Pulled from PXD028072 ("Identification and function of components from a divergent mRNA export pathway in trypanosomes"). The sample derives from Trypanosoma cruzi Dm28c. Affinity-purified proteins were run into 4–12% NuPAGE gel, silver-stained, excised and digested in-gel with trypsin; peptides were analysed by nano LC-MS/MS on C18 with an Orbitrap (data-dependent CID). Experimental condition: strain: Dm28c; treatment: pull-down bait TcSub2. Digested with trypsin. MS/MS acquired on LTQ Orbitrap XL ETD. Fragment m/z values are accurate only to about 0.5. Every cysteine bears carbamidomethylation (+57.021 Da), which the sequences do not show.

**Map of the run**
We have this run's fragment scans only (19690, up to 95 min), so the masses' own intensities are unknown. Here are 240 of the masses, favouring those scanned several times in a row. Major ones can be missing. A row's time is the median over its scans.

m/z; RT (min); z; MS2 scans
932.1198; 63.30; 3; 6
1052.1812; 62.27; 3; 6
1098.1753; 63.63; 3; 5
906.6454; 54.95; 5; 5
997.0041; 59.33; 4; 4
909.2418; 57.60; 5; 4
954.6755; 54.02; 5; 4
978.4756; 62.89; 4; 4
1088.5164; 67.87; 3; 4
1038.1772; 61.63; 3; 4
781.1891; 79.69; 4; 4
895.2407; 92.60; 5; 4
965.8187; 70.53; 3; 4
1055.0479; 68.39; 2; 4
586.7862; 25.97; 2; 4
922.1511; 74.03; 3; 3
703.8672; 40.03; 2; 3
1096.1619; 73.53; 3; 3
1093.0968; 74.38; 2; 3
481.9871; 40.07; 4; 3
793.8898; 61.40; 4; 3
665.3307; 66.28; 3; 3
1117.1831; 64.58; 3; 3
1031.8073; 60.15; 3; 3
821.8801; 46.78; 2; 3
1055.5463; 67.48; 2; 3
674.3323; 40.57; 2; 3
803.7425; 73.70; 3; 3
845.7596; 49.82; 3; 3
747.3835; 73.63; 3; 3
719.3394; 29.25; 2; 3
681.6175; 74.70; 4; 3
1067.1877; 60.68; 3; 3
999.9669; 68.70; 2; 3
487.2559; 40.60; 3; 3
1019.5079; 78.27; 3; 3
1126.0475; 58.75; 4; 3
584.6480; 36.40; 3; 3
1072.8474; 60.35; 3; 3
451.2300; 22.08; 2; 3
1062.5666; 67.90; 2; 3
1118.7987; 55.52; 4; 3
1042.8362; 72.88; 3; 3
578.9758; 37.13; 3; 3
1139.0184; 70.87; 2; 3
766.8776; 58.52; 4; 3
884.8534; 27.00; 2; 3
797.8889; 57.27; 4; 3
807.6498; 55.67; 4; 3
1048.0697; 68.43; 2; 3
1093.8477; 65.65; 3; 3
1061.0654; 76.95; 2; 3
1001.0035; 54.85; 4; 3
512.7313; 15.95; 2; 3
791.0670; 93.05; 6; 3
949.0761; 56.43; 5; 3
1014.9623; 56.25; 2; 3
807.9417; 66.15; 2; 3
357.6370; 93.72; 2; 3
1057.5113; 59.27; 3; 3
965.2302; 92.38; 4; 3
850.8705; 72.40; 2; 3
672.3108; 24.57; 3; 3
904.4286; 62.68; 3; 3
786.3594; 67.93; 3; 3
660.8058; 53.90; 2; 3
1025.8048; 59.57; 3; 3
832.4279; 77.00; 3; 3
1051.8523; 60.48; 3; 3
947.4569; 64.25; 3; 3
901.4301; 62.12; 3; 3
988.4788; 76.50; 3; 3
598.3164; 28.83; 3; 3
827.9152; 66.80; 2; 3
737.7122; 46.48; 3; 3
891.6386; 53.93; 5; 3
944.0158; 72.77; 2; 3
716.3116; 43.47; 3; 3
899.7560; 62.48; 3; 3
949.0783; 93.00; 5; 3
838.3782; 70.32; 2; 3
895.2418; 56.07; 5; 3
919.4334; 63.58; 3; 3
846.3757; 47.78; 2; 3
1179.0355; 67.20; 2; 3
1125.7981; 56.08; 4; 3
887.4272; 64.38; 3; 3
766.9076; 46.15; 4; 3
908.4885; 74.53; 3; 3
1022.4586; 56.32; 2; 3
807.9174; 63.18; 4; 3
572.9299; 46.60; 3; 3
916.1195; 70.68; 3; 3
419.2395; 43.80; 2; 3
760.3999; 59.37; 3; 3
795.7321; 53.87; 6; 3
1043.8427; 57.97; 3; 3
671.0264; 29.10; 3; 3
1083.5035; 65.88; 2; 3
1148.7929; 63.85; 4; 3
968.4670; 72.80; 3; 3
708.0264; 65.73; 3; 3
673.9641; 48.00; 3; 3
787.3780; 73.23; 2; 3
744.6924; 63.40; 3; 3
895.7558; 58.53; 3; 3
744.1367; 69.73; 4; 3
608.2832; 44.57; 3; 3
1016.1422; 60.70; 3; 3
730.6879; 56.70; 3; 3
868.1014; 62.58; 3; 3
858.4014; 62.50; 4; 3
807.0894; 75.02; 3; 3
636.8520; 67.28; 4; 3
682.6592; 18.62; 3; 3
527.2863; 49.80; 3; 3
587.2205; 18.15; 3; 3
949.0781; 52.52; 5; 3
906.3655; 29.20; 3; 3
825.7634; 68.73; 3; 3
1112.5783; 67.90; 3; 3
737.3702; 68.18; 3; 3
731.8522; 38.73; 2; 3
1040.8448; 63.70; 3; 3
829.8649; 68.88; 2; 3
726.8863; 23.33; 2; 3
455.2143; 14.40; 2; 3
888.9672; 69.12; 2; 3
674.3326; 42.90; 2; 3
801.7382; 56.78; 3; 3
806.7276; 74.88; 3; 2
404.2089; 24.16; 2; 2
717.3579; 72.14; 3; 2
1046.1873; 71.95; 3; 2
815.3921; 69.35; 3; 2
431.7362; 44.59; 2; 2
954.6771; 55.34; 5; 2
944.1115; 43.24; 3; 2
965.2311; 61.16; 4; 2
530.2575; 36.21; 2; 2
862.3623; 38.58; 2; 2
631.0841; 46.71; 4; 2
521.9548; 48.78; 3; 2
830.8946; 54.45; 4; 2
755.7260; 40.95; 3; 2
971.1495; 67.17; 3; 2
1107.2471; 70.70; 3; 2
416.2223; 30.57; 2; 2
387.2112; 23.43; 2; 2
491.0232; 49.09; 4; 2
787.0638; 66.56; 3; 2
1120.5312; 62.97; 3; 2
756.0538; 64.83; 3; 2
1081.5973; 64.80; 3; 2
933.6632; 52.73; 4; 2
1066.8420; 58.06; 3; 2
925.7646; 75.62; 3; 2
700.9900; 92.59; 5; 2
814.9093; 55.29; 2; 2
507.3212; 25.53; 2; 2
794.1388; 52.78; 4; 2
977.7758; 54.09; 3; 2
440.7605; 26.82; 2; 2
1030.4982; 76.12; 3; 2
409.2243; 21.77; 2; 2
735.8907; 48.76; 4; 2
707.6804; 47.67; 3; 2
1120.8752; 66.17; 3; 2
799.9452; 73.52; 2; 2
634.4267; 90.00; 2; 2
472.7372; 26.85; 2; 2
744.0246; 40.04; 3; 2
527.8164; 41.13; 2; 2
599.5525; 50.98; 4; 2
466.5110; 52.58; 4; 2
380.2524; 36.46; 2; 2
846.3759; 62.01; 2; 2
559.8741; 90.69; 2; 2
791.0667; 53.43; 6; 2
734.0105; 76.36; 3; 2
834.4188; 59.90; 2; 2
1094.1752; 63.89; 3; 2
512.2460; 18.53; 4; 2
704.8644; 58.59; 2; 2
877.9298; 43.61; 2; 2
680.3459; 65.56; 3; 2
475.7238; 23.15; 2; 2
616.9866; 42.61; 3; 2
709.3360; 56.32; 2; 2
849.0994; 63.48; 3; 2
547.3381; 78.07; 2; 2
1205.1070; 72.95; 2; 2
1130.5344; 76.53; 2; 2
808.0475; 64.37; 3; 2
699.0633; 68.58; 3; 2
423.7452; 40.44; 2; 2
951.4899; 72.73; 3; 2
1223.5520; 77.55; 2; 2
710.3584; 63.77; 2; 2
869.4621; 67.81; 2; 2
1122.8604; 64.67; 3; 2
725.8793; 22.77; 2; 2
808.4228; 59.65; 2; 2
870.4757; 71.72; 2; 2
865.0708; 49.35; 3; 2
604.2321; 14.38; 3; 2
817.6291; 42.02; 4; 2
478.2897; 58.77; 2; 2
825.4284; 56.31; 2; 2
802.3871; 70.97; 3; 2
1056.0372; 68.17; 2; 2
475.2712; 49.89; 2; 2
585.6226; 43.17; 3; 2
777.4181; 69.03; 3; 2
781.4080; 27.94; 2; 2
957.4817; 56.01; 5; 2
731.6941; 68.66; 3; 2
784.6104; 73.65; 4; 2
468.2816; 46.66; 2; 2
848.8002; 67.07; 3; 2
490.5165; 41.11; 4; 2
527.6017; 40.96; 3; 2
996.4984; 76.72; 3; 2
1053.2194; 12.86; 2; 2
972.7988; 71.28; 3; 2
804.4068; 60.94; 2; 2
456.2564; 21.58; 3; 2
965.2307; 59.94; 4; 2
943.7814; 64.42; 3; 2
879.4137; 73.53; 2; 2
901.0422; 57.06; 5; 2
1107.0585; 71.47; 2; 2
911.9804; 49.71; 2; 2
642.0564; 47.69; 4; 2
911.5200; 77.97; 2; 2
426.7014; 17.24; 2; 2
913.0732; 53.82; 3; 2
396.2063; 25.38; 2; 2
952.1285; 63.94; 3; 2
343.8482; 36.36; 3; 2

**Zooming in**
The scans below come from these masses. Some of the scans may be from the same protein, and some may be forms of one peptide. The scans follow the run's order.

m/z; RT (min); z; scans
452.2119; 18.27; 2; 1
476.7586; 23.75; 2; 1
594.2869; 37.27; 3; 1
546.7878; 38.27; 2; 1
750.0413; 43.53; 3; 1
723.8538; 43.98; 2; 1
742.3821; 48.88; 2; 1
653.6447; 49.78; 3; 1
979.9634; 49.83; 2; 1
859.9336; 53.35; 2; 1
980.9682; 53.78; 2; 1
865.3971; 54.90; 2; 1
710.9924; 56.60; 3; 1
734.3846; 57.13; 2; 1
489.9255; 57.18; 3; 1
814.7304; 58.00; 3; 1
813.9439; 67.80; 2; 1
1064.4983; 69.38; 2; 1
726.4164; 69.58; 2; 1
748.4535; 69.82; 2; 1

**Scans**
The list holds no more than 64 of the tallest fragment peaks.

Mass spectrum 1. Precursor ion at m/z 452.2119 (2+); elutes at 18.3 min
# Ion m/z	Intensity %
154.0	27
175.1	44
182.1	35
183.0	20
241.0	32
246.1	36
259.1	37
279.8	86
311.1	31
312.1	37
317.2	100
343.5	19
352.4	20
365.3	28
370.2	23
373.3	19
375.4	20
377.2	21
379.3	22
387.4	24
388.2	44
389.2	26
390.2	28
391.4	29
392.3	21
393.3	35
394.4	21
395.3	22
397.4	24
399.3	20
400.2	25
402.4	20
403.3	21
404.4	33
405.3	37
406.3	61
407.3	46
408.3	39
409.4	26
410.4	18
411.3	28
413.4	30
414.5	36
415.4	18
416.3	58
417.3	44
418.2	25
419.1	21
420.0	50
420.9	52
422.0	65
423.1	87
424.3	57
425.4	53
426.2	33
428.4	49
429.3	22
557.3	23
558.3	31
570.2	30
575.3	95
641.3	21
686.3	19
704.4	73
Sequences that fit: unknown

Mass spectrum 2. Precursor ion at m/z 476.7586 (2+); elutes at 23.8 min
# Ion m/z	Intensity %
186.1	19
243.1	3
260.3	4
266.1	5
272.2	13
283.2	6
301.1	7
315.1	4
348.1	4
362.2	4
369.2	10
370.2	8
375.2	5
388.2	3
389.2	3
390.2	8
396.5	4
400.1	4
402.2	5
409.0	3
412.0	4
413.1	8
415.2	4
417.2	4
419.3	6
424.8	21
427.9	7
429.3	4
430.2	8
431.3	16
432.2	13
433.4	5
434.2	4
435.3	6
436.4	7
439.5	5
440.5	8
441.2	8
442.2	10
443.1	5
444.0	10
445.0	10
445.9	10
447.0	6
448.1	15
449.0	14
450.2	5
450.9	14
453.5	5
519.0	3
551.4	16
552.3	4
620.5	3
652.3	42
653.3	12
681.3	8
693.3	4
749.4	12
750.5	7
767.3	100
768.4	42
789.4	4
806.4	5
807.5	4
Sequences that fit: {"GKDTYQLK": "98%"}
What each peak is: 186.1 -> b2, 243.1 -> y2-17, 260.3 -> y2, 301.1 -> b3, 388.2 -> y3, 402.2 -> b4, 551.4 -> y4, 552.3 -> y4 isotope, 652.3 -> y5, 653.3 -> y5 isotope, 693.3 -> b6, 749.4 -> y6-18, 767.3 -> y6, 768.4 -> y6 isotope, 789.4 -> b7-17, 806.4 -> b7

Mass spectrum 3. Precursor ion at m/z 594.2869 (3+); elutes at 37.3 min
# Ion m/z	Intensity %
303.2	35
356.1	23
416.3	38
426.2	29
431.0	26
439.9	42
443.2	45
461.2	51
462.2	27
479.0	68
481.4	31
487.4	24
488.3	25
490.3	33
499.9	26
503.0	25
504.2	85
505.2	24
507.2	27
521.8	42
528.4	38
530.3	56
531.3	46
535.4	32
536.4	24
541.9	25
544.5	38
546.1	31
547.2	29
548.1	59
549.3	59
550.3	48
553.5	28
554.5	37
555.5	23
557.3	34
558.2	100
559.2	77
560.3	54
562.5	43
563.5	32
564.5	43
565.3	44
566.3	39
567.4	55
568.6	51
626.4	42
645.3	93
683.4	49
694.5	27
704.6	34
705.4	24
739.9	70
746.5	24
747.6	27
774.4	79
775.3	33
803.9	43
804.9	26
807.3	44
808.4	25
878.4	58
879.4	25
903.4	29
Sequences that fit: {"AGIGHEELAEEDNLQR": "99%"}
What each peak is: 303.2 -> y2, 416.3 -> y3, 439.9 -> b9^2+, 504.2 -> b10^2+, 530.3 -> y4, 544.5 -> y9^2+, 565.3 -> b6, 626.4 -> b12^2+, 645.3 -> y5, 683.4 -> b13^2+, 739.9 -> b14^2+, 774.4 -> y6, 775.3 -> y6 isotope, 803.9 -> b15^2+, 807.3 -> b8, 808.4 -> b8 isotope, 878.4 -> b9, 879.4 -> b9 isotope, 903.4 -> y7

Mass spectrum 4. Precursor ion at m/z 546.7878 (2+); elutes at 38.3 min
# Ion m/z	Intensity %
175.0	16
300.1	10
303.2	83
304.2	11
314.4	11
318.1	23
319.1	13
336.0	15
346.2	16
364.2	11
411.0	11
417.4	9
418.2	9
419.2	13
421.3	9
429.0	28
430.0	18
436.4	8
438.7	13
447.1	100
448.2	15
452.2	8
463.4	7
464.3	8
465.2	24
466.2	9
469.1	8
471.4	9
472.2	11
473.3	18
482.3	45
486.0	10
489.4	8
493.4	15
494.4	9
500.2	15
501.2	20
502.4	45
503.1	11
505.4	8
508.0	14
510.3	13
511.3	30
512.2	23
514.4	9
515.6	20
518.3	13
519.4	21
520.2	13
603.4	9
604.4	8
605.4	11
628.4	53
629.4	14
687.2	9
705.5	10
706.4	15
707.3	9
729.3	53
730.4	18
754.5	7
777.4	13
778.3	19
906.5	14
Sequences that fit: {"(ac)-SSFTVPEKR": "90%"}
What each peak is: 175.0 -> y1, 303.2 -> y2, 346.2 -> b3-18, 364.2 -> b3, 447.1 -> b4-18, 448.2 -> b4-18 isotope, 465.2 -> b4, 466.2 -> b4 isotope, 482.3 -> y8^2+, 628.4 -> y5, 629.4 -> y5 isotope, 729.3 -> y6, 730.4 -> y6 isotope

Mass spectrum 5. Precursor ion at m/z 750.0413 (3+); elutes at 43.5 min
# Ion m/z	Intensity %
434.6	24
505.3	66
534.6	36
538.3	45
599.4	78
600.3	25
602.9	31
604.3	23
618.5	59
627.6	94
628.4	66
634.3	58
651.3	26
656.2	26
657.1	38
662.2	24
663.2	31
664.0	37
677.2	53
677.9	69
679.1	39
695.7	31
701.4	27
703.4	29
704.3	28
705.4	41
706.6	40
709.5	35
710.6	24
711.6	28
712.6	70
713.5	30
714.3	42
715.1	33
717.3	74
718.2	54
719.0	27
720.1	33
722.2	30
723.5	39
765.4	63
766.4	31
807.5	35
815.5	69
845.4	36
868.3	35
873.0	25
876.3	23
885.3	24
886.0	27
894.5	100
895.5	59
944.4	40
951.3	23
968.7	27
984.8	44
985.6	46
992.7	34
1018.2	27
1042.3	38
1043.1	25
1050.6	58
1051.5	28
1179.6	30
Sequences that fit: {"YDAQRPHAEEGVEFLGTTVK with an M+1 precursor": "99%"}
What each peak is: 434.6 -> b7^2+, 505.3 -> y5, 599.4 -> b10^2+, 618.5 -> y6, 634.3 -> b5, 703.4 -> a6, 765.4 -> y7, 766.4 -> y7 isotope, 807.5 -> y15^2+, 815.5 -> b14^2+, 868.3 -> b7, 885.3 -> y16^2+, 894.5 -> y8, 895.5 -> y8 isotope, 951.3 -> b17^2+, 1050.6 -> y10, 1051.5 -> y10 isotope, 1179.6 -> y11

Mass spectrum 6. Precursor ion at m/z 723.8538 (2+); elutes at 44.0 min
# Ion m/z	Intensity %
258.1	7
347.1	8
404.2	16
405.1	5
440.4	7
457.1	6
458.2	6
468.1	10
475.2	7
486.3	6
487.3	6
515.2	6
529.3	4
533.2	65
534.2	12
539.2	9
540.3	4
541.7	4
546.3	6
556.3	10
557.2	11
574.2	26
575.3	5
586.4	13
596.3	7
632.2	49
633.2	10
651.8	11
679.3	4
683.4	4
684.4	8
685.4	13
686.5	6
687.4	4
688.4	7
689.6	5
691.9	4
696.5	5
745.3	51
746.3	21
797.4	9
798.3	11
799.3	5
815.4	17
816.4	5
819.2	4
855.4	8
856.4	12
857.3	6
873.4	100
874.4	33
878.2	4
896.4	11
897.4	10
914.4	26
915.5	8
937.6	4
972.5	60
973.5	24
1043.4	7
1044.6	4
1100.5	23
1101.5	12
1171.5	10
Sequences that fit: none found

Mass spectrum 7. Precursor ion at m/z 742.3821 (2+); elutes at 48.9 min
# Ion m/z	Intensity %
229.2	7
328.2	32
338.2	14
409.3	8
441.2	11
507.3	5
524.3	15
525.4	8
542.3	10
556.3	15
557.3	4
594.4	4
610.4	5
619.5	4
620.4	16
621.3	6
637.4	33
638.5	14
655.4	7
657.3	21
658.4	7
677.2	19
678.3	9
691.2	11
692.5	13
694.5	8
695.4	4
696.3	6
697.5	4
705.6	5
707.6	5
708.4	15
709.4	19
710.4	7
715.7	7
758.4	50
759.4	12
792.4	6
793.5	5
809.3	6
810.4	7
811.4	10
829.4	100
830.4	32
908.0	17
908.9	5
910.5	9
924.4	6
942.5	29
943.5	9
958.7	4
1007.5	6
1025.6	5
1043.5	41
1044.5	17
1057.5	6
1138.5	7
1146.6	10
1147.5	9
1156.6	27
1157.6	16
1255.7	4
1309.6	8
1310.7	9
Sequences that fit: {"NNVLTIATTM(ox)AYR": "99%"}
What each peak is: 229.2 -> b2, 328.2 -> b3, 338.2 -> y2, 409.3 -> y3, 441.2 -> b4, 524.3 -> b5-18, 542.3 -> b5, 556.3 -> y4, 557.3 -> y4 isotope, 637.4 -> b6-18, 638.5 -> b6-18 isotope, 655.4 -> b6, 657.3 -> y5, 658.4 -> y5 isotope, 708.4 -> b7-18, 709.4 -> b7-17, 710.4 -> b7-17 isotope, 758.4 -> y6, 759.4 -> y6 isotope, 810.4 -> b8-17, 811.4 -> y7-18, 829.4 -> y7, 830.4 -> y7 isotope, 910.5 -> b9-18, 924.4 -> y8-18, 942.5 -> y8, 943.5 -> y8 isotope, 1025.6 -> y9-18, 1043.5 -> y9, 1044.5 -> y9 isotope, 1057.5 -> b10-18, 1138.5 -> y10-18, 1146.6 -> b11, 1147.5 -> b11 isotope, 1156.6 -> y10, 1157.6 -> y10 isotope, 1255.7 -> y11, 1309.6 -> b12

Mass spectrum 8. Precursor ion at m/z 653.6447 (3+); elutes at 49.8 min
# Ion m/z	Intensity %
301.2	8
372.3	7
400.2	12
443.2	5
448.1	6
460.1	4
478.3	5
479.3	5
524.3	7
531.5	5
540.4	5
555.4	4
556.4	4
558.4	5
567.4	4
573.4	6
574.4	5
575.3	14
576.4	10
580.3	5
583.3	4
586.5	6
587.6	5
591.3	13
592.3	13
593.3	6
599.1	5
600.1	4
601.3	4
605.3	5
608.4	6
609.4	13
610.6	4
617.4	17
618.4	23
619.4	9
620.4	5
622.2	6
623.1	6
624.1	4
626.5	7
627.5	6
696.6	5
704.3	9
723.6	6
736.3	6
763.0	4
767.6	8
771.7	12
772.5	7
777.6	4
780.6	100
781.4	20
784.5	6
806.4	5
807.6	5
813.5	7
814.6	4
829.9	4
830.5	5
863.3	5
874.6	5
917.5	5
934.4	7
Sequences that fit: {"GGWVPASSDVEGLQQSDAR": "90%"}
What each peak is: 301.2 -> b3, 400.2 -> b4, 609.4 -> y11^2+, 704.3 -> y6, 780.6 -> y15^2+

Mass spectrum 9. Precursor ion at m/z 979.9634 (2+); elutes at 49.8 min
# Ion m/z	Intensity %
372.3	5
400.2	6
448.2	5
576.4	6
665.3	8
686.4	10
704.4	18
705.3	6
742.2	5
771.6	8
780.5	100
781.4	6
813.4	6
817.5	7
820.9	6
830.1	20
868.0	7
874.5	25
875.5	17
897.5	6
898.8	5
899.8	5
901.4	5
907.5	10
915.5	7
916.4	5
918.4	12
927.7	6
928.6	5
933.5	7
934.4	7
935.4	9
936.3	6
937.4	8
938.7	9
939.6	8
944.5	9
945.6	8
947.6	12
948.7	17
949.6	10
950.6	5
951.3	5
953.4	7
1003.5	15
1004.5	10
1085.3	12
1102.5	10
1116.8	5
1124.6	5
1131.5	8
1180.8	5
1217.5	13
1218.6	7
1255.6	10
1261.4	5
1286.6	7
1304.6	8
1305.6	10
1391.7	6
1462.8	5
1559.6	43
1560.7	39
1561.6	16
Same neutral mass as scan 8, in a different charge state and at about the same time. Shared peaks include scan 8's b4, y6 and y15^2+.
Sequences that fit: {"GGWVPASSDVEGLQQSDAR": "99%"}
What each peak is: 372.3 -> a4, 400.2 -> b4, 448.2 -> y4, 576.4 -> y5, 704.4 -> y6, 705.3 -> y6 isotope, 742.2 -> b8, 780.5 -> y15^2+, 817.5 -> y7, 820.9 -> y16-18^2+, 830.1 -> y16^2+, 874.5 -> y8, 875.5 -> y8 isotope, 1003.5 -> y9, 1004.5 -> y9 isotope, 1085.3 -> b11, 1102.5 -> y10, 1124.6 -> b12-18, 1217.5 -> y11, 1218.6 -> y11 isotope, 1255.6 -> b13, 1286.6 -> y12-18, 1304.6 -> y12, 1391.7 -> y13, 1462.8 -> y14, 1559.6 -> y15, 1560.7 -> y15 isotope

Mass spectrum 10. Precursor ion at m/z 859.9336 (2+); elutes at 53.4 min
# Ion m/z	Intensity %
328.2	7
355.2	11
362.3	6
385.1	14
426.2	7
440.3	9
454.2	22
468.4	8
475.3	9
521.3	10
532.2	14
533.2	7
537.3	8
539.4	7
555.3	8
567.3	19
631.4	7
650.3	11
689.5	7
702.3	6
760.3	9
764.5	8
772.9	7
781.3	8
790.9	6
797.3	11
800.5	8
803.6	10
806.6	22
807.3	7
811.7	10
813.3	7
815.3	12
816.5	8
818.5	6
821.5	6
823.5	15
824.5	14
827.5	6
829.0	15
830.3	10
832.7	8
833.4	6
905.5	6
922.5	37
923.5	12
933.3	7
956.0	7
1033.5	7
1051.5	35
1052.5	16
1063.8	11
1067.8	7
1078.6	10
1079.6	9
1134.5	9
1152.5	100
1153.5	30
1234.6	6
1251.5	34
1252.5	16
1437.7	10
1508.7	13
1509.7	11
Sequences that fit: {"LPAWVTEASNESSLSK": "99%"}
What each peak is: 426.2 -> y8^2+, 440.3 -> a4, 468.4 -> b4, 521.3 -> y5, 539.4 -> a5, 567.3 -> b5, 650.3 -> y6 or b6-18, 764.5 -> y7, 797.3 -> b7, 803.6 -> y15^2+, 905.5 -> y9-17, 922.5 -> y9, 923.5 -> y9 isotope, 1033.5 -> y10-18, 1051.5 -> y10, 1134.5 -> y11-18, 1152.5 -> y11, 1153.5 -> y11 isotope, 1234.6 -> y12-17, 1251.5 -> y12, 1252.5 -> y12 isotope, 1437.7 -> y13, 1508.7 -> y14, 1509.7 -> y14 isotope

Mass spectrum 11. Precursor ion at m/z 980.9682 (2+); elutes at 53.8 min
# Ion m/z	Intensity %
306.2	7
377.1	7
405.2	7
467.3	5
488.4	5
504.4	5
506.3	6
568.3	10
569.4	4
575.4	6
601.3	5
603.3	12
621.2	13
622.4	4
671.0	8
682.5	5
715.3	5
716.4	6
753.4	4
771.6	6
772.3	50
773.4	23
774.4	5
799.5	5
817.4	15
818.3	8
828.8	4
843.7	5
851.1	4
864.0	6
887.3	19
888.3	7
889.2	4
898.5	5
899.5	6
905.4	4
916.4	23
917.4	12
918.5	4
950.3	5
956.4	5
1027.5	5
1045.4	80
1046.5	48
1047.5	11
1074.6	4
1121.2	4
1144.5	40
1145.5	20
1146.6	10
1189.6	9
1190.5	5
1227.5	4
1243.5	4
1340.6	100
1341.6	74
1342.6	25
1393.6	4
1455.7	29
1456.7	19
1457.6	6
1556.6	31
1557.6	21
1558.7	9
Sequences that fit: {"YAAVTDPVVASDGFTYER": "99%"}
What each peak is: 306.2 -> b3, 377.1 -> a4, 405.2 -> b4, 467.3 -> y3, 506.3 -> b5, 568.3 -> y4, 569.4 -> y4 isotope, 603.3 -> b6-18, 621.2 -> b6, 671.0 -> y12^2+, 715.3 -> y5, 772.3 -> y6, 773.4 -> y6 isotope, 799.5 -> b8-18, 817.4 -> b8, 818.3 -> b8 isotope, 864.0 -> y16^2+, 887.3 -> y7, 888.3 -> y7 isotope, 898.5 -> b9-18, 916.4 -> b9, 917.4 -> b9 isotope, 956.4 -> y8-18, 1027.5 -> y9-18, 1045.4 -> y9, 1046.5 -> y9 isotope, 1074.6 -> b11, 1144.5 -> y10, 1145.5 -> y10 isotope, 1189.6 -> b12, 1190.5 -> b12 isotope, 1243.5 -> y11, 1340.6 -> y12, 1341.6 -> y12 isotope, 1393.6 -> b14, 1455.7 -> y13, 1456.7 -> y13 isotope, 1556.6 -> y14, 1557.6 -> y14 isotope

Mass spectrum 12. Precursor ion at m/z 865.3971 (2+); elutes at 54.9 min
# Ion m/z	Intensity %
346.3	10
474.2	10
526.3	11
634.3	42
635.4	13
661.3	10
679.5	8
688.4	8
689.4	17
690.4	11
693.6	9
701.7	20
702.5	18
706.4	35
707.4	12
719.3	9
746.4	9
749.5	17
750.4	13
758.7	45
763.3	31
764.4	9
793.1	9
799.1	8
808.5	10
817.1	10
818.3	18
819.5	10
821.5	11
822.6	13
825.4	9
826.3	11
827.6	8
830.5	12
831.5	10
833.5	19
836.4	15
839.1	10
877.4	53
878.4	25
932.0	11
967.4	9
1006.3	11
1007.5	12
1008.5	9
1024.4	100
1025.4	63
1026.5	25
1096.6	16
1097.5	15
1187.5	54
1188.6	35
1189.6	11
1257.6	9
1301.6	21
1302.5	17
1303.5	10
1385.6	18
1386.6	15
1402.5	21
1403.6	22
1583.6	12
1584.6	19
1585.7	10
Sequences that fit: {"DVITNYFNECQAQK": "99%"}
What each peak is: 346.3 -> y3, 474.2 -> y4, 526.3 -> b5-17, 634.3 -> y5, 635.4 -> y5 isotope, 688.4 -> b6-18, 689.4 -> b6-17, 701.7 -> y11^2+, 706.4 -> b6, 707.4 -> b6 isotope, 758.7 -> y12^2+, 763.3 -> y6, 764.4 -> y6 isotope, 825.4 -> a7, 836.4 -> b7-17, 877.4 -> y7, 878.4 -> y7 isotope, 967.4 -> b8, 1007.5 -> y8-17, 1008.5 -> y8-17 isotope, 1024.4 -> y8, 1025.4 -> y8 isotope, 1096.6 -> b9, 1187.5 -> y9, 1188.6 -> y9 isotope, 1301.6 -> y10, 1302.5 -> y10 isotope, 1385.6 -> y11-17, 1386.6 -> y11-17 isotope, 1402.5 -> y11, 1403.6 -> y11 isotope, 1583.6 -> b13

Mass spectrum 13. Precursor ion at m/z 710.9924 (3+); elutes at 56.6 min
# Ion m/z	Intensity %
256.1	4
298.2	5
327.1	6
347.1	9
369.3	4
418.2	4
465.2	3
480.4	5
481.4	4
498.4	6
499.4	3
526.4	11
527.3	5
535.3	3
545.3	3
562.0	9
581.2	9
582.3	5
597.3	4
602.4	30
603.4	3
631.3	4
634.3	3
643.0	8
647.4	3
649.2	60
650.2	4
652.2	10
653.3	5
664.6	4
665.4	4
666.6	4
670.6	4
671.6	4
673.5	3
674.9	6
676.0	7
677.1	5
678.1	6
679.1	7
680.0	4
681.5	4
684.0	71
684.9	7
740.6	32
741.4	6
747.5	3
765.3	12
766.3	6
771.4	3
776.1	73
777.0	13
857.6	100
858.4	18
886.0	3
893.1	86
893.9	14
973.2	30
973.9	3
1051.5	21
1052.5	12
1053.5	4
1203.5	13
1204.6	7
Sequences that fit: {"DACAYALYPYDACLSHLK": "90%"}
What each peak is: 347.1 -> b3, 418.2 -> b4, 581.2 -> b5, 582.3 -> b5 isotope, 597.3 -> y5, 602.4 -> y10^2+, 634.3 -> b6-18, 649.2 -> y16^3+, 652.2 -> b6, 653.3 -> b6 isotope, 684.0 -> y11^2+, 740.6 -> y12^2+, 765.3 -> b7, 766.3 -> b7 isotope, 776.1 -> y13^2+, 857.6 -> y14^2+, 893.1 -> y15^2+, 973.2 -> y16^2+, 1203.5 -> y10, 1204.6 -> y10 isotope

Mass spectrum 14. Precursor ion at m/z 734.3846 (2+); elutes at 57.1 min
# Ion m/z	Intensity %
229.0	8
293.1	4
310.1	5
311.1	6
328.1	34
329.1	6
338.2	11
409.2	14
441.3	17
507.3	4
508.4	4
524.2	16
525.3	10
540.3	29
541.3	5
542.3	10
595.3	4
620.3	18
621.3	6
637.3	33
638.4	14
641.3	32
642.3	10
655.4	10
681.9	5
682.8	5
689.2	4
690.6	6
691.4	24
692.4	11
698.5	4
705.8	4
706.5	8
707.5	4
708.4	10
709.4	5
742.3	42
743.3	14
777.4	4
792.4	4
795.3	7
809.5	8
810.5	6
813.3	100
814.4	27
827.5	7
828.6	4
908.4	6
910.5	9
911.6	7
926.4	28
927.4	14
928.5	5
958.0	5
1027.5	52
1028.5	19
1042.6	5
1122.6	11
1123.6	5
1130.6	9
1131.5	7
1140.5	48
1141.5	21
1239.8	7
Against scan 7, this peptide measures about 16.00 Da lighter. The peaks in common include that scan's b2, b3, b4, b5, b6, y2 and y3. Moved by the same mass: scan 7's b11 to 1130.6, y4 to 540.3, y5 to 641.3, y6 to 742.3, y7 to 813.3.
Sequences that fit: {"NNVLTIATTMAYR": "99%"}
What each peak is: 229.0 -> b2, 310.1 -> b3-18, 311.1 -> b3-17, 328.1 -> b3, 338.2 -> y2, 409.2 -> y3, 441.3 -> b4, 524.2 -> b5-18, 540.3 -> y4, 541.3 -> y4 isotope, 542.3 -> b5, 620.3 -> y11^2+, 637.3 -> b6-18, 638.4 -> b6-18 isotope, 641.3 -> y5, 642.3 -> y5 isotope, 655.4 -> b6, 708.4 -> b7-18, 742.3 -> y6, 743.3 -> y6 isotope, 795.3 -> y7-18, 809.5 -> b8-18, 813.3 -> y7, 814.4 -> y7 isotope, 827.5 -> b8, 828.6 -> b8 isotope, 908.4 -> y8-18, 910.5 -> b9-18, 926.4 -> y8, 927.4 -> y8 isotope, 928.5 -> b9, 1027.5 -> y9, 1028.5 -> y9 isotope, 1042.6 -> b10-17, 1122.6 -> y10-18, 1130.6 -> b11, 1131.5 -> b11 isotope, 1140.5 -> y10, 1141.5 -> y10 isotope, 1239.8 -> y11

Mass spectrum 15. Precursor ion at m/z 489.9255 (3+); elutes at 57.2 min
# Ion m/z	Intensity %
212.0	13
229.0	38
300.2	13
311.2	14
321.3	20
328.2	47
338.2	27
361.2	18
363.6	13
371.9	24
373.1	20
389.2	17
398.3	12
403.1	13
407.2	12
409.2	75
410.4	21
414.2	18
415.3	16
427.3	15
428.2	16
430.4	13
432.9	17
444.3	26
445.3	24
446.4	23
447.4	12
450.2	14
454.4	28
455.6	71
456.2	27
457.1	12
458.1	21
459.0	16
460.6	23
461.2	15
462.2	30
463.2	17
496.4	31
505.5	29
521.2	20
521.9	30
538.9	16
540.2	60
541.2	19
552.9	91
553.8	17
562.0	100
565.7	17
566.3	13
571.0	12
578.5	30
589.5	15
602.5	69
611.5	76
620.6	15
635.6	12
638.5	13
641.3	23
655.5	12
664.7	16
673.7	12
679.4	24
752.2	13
Same neutral mass as scan 14, in a different charge state and at about the same time. The peaks in common include scan 14's b2, b6, y2, y3, y4, y5 and y11^2+.
Sequences that fit: {"NNVLTIATTMAYR": "99%"}
What each peak is: 229.0 -> b2, 300.2 -> a3, 328.2 -> b3 or b6^2+, 338.2 -> y2, 371.9 -> y6^2+, 407.2 -> y7^2+, 409.2 -> y3, 410.4 -> y3 isotope, 414.2 -> b8^2+, 540.2 -> y4, 541.2 -> y4 isotope, 571.0 -> y10^2+, 620.6 -> y11^2+, 641.3 -> y5, 655.5 -> b6

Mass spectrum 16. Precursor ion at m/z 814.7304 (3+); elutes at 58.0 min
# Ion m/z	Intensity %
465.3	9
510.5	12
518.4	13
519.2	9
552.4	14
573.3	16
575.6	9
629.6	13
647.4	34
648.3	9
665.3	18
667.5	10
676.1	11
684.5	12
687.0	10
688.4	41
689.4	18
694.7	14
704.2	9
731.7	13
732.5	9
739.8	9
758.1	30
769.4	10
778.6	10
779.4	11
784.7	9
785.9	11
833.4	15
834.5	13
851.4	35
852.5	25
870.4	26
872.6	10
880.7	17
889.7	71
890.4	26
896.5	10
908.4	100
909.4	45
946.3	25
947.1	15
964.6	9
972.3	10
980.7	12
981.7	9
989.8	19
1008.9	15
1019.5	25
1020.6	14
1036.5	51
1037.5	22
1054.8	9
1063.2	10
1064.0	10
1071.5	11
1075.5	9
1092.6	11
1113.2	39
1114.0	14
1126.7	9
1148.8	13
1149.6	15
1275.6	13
Sequences that fit: {"TAYESIGELQNSLQGYDQQVAK": "99%"}
What each peak is: 465.3 -> b4, 573.3 -> y5, 647.4 -> b12^2+, 665.3 -> b6, 676.1 -> y12^2+, 688.4 -> y6, 689.4 -> y6 isotope, 739.8 -> y13^2+, 833.4 -> y7-18 or b8-18, 851.4 -> y7 or b8, 889.7 -> y16^2+, 908.4 -> y8, 909.4 -> y8 isotope, 946.3 -> y17^2+, 1019.5 -> y9-17, 1020.6 -> y9-17 isotope, 1036.5 -> y9, 1037.5 -> y9 isotope, 1092.6 -> b10, 1113.2 -> b20^2+, 1148.8 -> b21^2+, 1149.6 -> y10, 1275.6 -> b12-18

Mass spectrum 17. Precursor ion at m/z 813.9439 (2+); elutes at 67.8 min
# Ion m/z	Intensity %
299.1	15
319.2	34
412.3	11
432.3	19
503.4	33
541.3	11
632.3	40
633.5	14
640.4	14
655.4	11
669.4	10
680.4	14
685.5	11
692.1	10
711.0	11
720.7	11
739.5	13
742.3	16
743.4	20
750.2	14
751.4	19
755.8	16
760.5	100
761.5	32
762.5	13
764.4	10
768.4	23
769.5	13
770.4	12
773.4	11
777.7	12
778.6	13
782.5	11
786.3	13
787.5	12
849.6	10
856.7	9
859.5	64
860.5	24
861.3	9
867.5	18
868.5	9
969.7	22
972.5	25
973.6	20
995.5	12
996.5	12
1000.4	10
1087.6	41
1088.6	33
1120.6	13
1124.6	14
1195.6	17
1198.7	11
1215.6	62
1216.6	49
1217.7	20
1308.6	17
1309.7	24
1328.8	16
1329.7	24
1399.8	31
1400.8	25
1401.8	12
Sequences that fit: {"VQAIQDLVQEALGSR": "99%"}
What each peak is: 299.1 -> b3, 319.2 -> y3, 412.3 -> b4, 432.3 -> y4, 503.4 -> y5, 632.3 -> y6, 633.5 -> y6 isotope, 655.4 -> b6, 751.4 -> b7-17, 760.5 -> y7, 761.5 -> y7 isotope, 764.4 -> y14^2+, 768.4 -> b7, 769.5 -> b7 isotope, 859.5 -> y8, 860.5 -> y8 isotope, 867.5 -> b8, 868.5 -> b8 isotope, 972.5 -> y9, 995.5 -> b9, 1087.6 -> y10, 1088.6 -> y10 isotope, 1124.6 -> b10, 1195.6 -> b11, 1215.6 -> y11, 1216.6 -> y11 isotope, 1308.6 -> b12, 1328.8 -> y12, 1399.8 -> y13, 1400.8 -> y13 isotope

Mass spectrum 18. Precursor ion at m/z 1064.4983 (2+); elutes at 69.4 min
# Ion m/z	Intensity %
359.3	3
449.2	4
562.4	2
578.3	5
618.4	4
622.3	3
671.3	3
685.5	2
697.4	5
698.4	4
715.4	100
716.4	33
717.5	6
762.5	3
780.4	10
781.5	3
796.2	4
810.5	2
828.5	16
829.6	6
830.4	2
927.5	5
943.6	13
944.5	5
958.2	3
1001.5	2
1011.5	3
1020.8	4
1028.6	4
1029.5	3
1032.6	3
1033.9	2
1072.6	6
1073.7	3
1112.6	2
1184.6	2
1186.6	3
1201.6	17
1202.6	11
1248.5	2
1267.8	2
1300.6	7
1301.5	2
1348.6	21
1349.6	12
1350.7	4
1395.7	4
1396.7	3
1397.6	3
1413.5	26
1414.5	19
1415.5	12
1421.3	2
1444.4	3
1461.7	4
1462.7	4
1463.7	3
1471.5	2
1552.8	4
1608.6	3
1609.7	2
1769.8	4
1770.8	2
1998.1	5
Sequences that fit: {"FDADAFLFEEDIPSATSPR": "99%"}
What each peak is: 359.3 -> y3, 449.2 -> b4, 618.4 -> y6, 697.4 -> y7-18, 715.4 -> y7, 716.4 -> y7 isotope, 762.5 -> b7-18, 780.4 -> b7, 781.5 -> b7 isotope, 810.5 -> y8-18, 828.5 -> y8, 829.6 -> y8 isotope, 927.5 -> b8, 943.6 -> y9, 944.5 -> y9 isotope, 1028.6 -> a9, 1072.6 -> y10, 1073.7 -> y10 isotope, 1184.6 -> y11-17, 1201.6 -> y11, 1202.6 -> y11 isotope, 1300.6 -> b11, 1301.5 -> b11 isotope, 1348.6 -> y12, 1349.6 -> y12 isotope, 1395.7 -> b12-18, 1396.7 -> b12-18 isotope, 1413.5 -> b12, 1414.5 -> b12 isotope, 1461.7 -> y13, 1462.7 -> y13 isotope, 1769.8 -> b16, 1770.8 -> b16 isotope

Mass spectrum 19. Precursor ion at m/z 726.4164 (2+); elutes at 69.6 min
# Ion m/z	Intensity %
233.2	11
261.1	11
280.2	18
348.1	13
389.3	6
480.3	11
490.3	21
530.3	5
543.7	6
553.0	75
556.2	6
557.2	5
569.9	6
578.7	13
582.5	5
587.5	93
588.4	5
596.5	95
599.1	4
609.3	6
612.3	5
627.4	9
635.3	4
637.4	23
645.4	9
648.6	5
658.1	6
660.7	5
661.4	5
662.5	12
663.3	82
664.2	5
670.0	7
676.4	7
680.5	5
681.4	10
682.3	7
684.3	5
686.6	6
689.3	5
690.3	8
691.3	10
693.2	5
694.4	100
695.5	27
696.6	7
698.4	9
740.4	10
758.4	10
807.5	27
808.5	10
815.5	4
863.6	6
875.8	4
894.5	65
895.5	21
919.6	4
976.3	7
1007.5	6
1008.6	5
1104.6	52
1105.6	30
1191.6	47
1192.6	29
Sequences that fit: {"IFSPLSLGFTTLR": "99%"}
What each peak is: 233.2 -> a2, 261.1 -> b2, 348.1 -> b3, 389.3 -> y3, 490.3 -> y4, 530.3 -> a5, 553.0 -> y10^2+, 587.5 -> y11-18^2+, 596.5 -> y11^2+, 627.4 -> b6-18, 637.4 -> y5, 645.4 -> b6, 670.0 -> y12^2+, 676.4 -> y6-18, 694.4 -> y6, 695.5 -> y6 isotope, 740.4 -> b7-18, 758.4 -> b7, 807.5 -> y7, 808.5 -> y7 isotope, 815.5 -> b8, 894.5 -> y8, 895.5 -> y8 isotope, 1007.5 -> y9, 1008.6 -> y9 isotope, 1104.6 -> y10, 1105.6 -> y10 isotope, 1191.6 -> y11, 1192.6 -> y11 isotope

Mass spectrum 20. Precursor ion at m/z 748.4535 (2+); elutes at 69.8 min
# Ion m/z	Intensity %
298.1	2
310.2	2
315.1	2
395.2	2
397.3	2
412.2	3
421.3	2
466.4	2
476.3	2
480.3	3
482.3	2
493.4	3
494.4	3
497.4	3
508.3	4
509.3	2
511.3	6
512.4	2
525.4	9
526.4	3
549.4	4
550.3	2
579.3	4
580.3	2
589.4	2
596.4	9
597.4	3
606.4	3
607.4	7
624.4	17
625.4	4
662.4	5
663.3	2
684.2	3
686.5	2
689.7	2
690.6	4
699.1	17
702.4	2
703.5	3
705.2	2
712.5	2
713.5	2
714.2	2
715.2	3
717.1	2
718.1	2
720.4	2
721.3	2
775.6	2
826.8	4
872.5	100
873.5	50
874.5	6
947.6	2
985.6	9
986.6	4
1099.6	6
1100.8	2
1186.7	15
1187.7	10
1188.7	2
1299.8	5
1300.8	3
Sequences that fit: {"VPISNIPILQFVR": "99%"}
What each peak is: 397.3 -> b4, 421.3 -> y3, 511.3 -> b5, 512.4 -> b5 isotope, 549.4 -> y4, 550.3 -> y4 isotope, 596.4 -> a6, 606.4 -> b6-18, 607.4 -> b6-17, 624.4 -> b6, 625.4 -> b6 isotope, 662.4 -> y5, 663.3 -> y5 isotope, 699.1 -> y12^2+, 703.5 -> b7-18, 721.3 -> b7, 775.6 -> y6, 872.5 -> y7, 873.5 -> y7 isotope, 947.6 -> b9, 985.6 -> y8, 986.6 -> y8 isotope, 1099.6 -> y9, 1100.8 -> y9 isotope, 1186.7 -> y10, 1187.7 -> y10 isotope, 1299.8 -> y11, 1300.8 -> y11 isotope

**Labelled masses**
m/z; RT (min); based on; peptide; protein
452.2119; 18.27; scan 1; not assigned; -
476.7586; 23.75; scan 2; GKDTYQLK; Large ribosomal subunit protein eL22 (A0A2V2X7V0)
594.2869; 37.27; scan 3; AGIGHEELAEEDNLQR; Uncharacterized protein (V5B0R0)
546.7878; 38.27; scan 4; (ac)-SSFTVPEKR; 14-3-3 protein (V5C116)
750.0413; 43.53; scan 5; YDAQRPHAEEGVEFLGTTVK with an M+1 precursor; Uncharacterized protein (V5DGF4)
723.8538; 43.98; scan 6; not assigned; -
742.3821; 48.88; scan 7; NNVLTIATTM(ox)AYR; Large ribosomal subunit protein eL22 (A0A2V2X7V0)
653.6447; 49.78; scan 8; GGWVPASSDVEGLQQSDAR; RNA-binding protein (V5BWY8)
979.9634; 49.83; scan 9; GGWVPASSDVEGLQQSDAR; RNA-binding protein (V5BWY8)
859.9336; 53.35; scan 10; LPAWVTEASNESSLSK; Uncharacterized protein (V5DGF4)
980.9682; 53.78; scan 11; YAAVTDPVVASDGFTYER; RNA-binding protein (V5BWY8)
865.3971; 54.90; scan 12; DVITNYFNECQAQK; RNA-binding protein (V5BWY8)
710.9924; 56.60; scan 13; DACAYALYPYDACLSHLK; RNA-binding protein (V5BWY8)
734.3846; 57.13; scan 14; NNVLTIATTMAYR; Large ribosomal subunit protein eL22 (A0A2V2X7V0)
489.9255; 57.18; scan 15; NNVLTIATTMAYR; Large ribosomal subunit protein eL22 (A0A2V2X7V0)
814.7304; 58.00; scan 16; TAYESIGELQNSLQGYDQQVAK; RNA-binding protein (V5BWY8)
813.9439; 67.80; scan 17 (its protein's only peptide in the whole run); VQAIQDLVQEALGSR; Nrap protein domain-containing protein (A0A2V2W755) (rests on one peptide)
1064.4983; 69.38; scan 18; FDADAFLFEEDIPSATSPR; Uncharacterized protein (V5DGF4)
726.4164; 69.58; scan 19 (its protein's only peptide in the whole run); IFSPLSLGFTTLR; 2,4-dienoyl-coa reductase fadh1 (V5AR23) (rests on one peptide)
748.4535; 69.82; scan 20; VPISNIPILQFVR; Uncharacterized protein (V5DGF4)

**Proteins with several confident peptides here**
- Scans 2, 7, 14 and 15: 2 peptides of Large ribosomal subunit protein eL22 (C3747_33g1397c, A0A2V2X7V0). These scans cover residues 74-86 and 113-120 of its 130 residues.
- Scans 5, 10, 18 and 20: 4 peptides of Uncharacterized protein (TCDM_04873, V5DGF4). These scans cover residues 225-244, 319-331, 392-410 and 464-479 of its 880 residues.
- Scans 8, 9, 11, 12, 13 and 16: 5 peptides of RNA-binding protein (TCDM_00519, V5BWY8). These scans cover residues 6-24, 34-55, 105-136 and 235-252 of its 280 residues.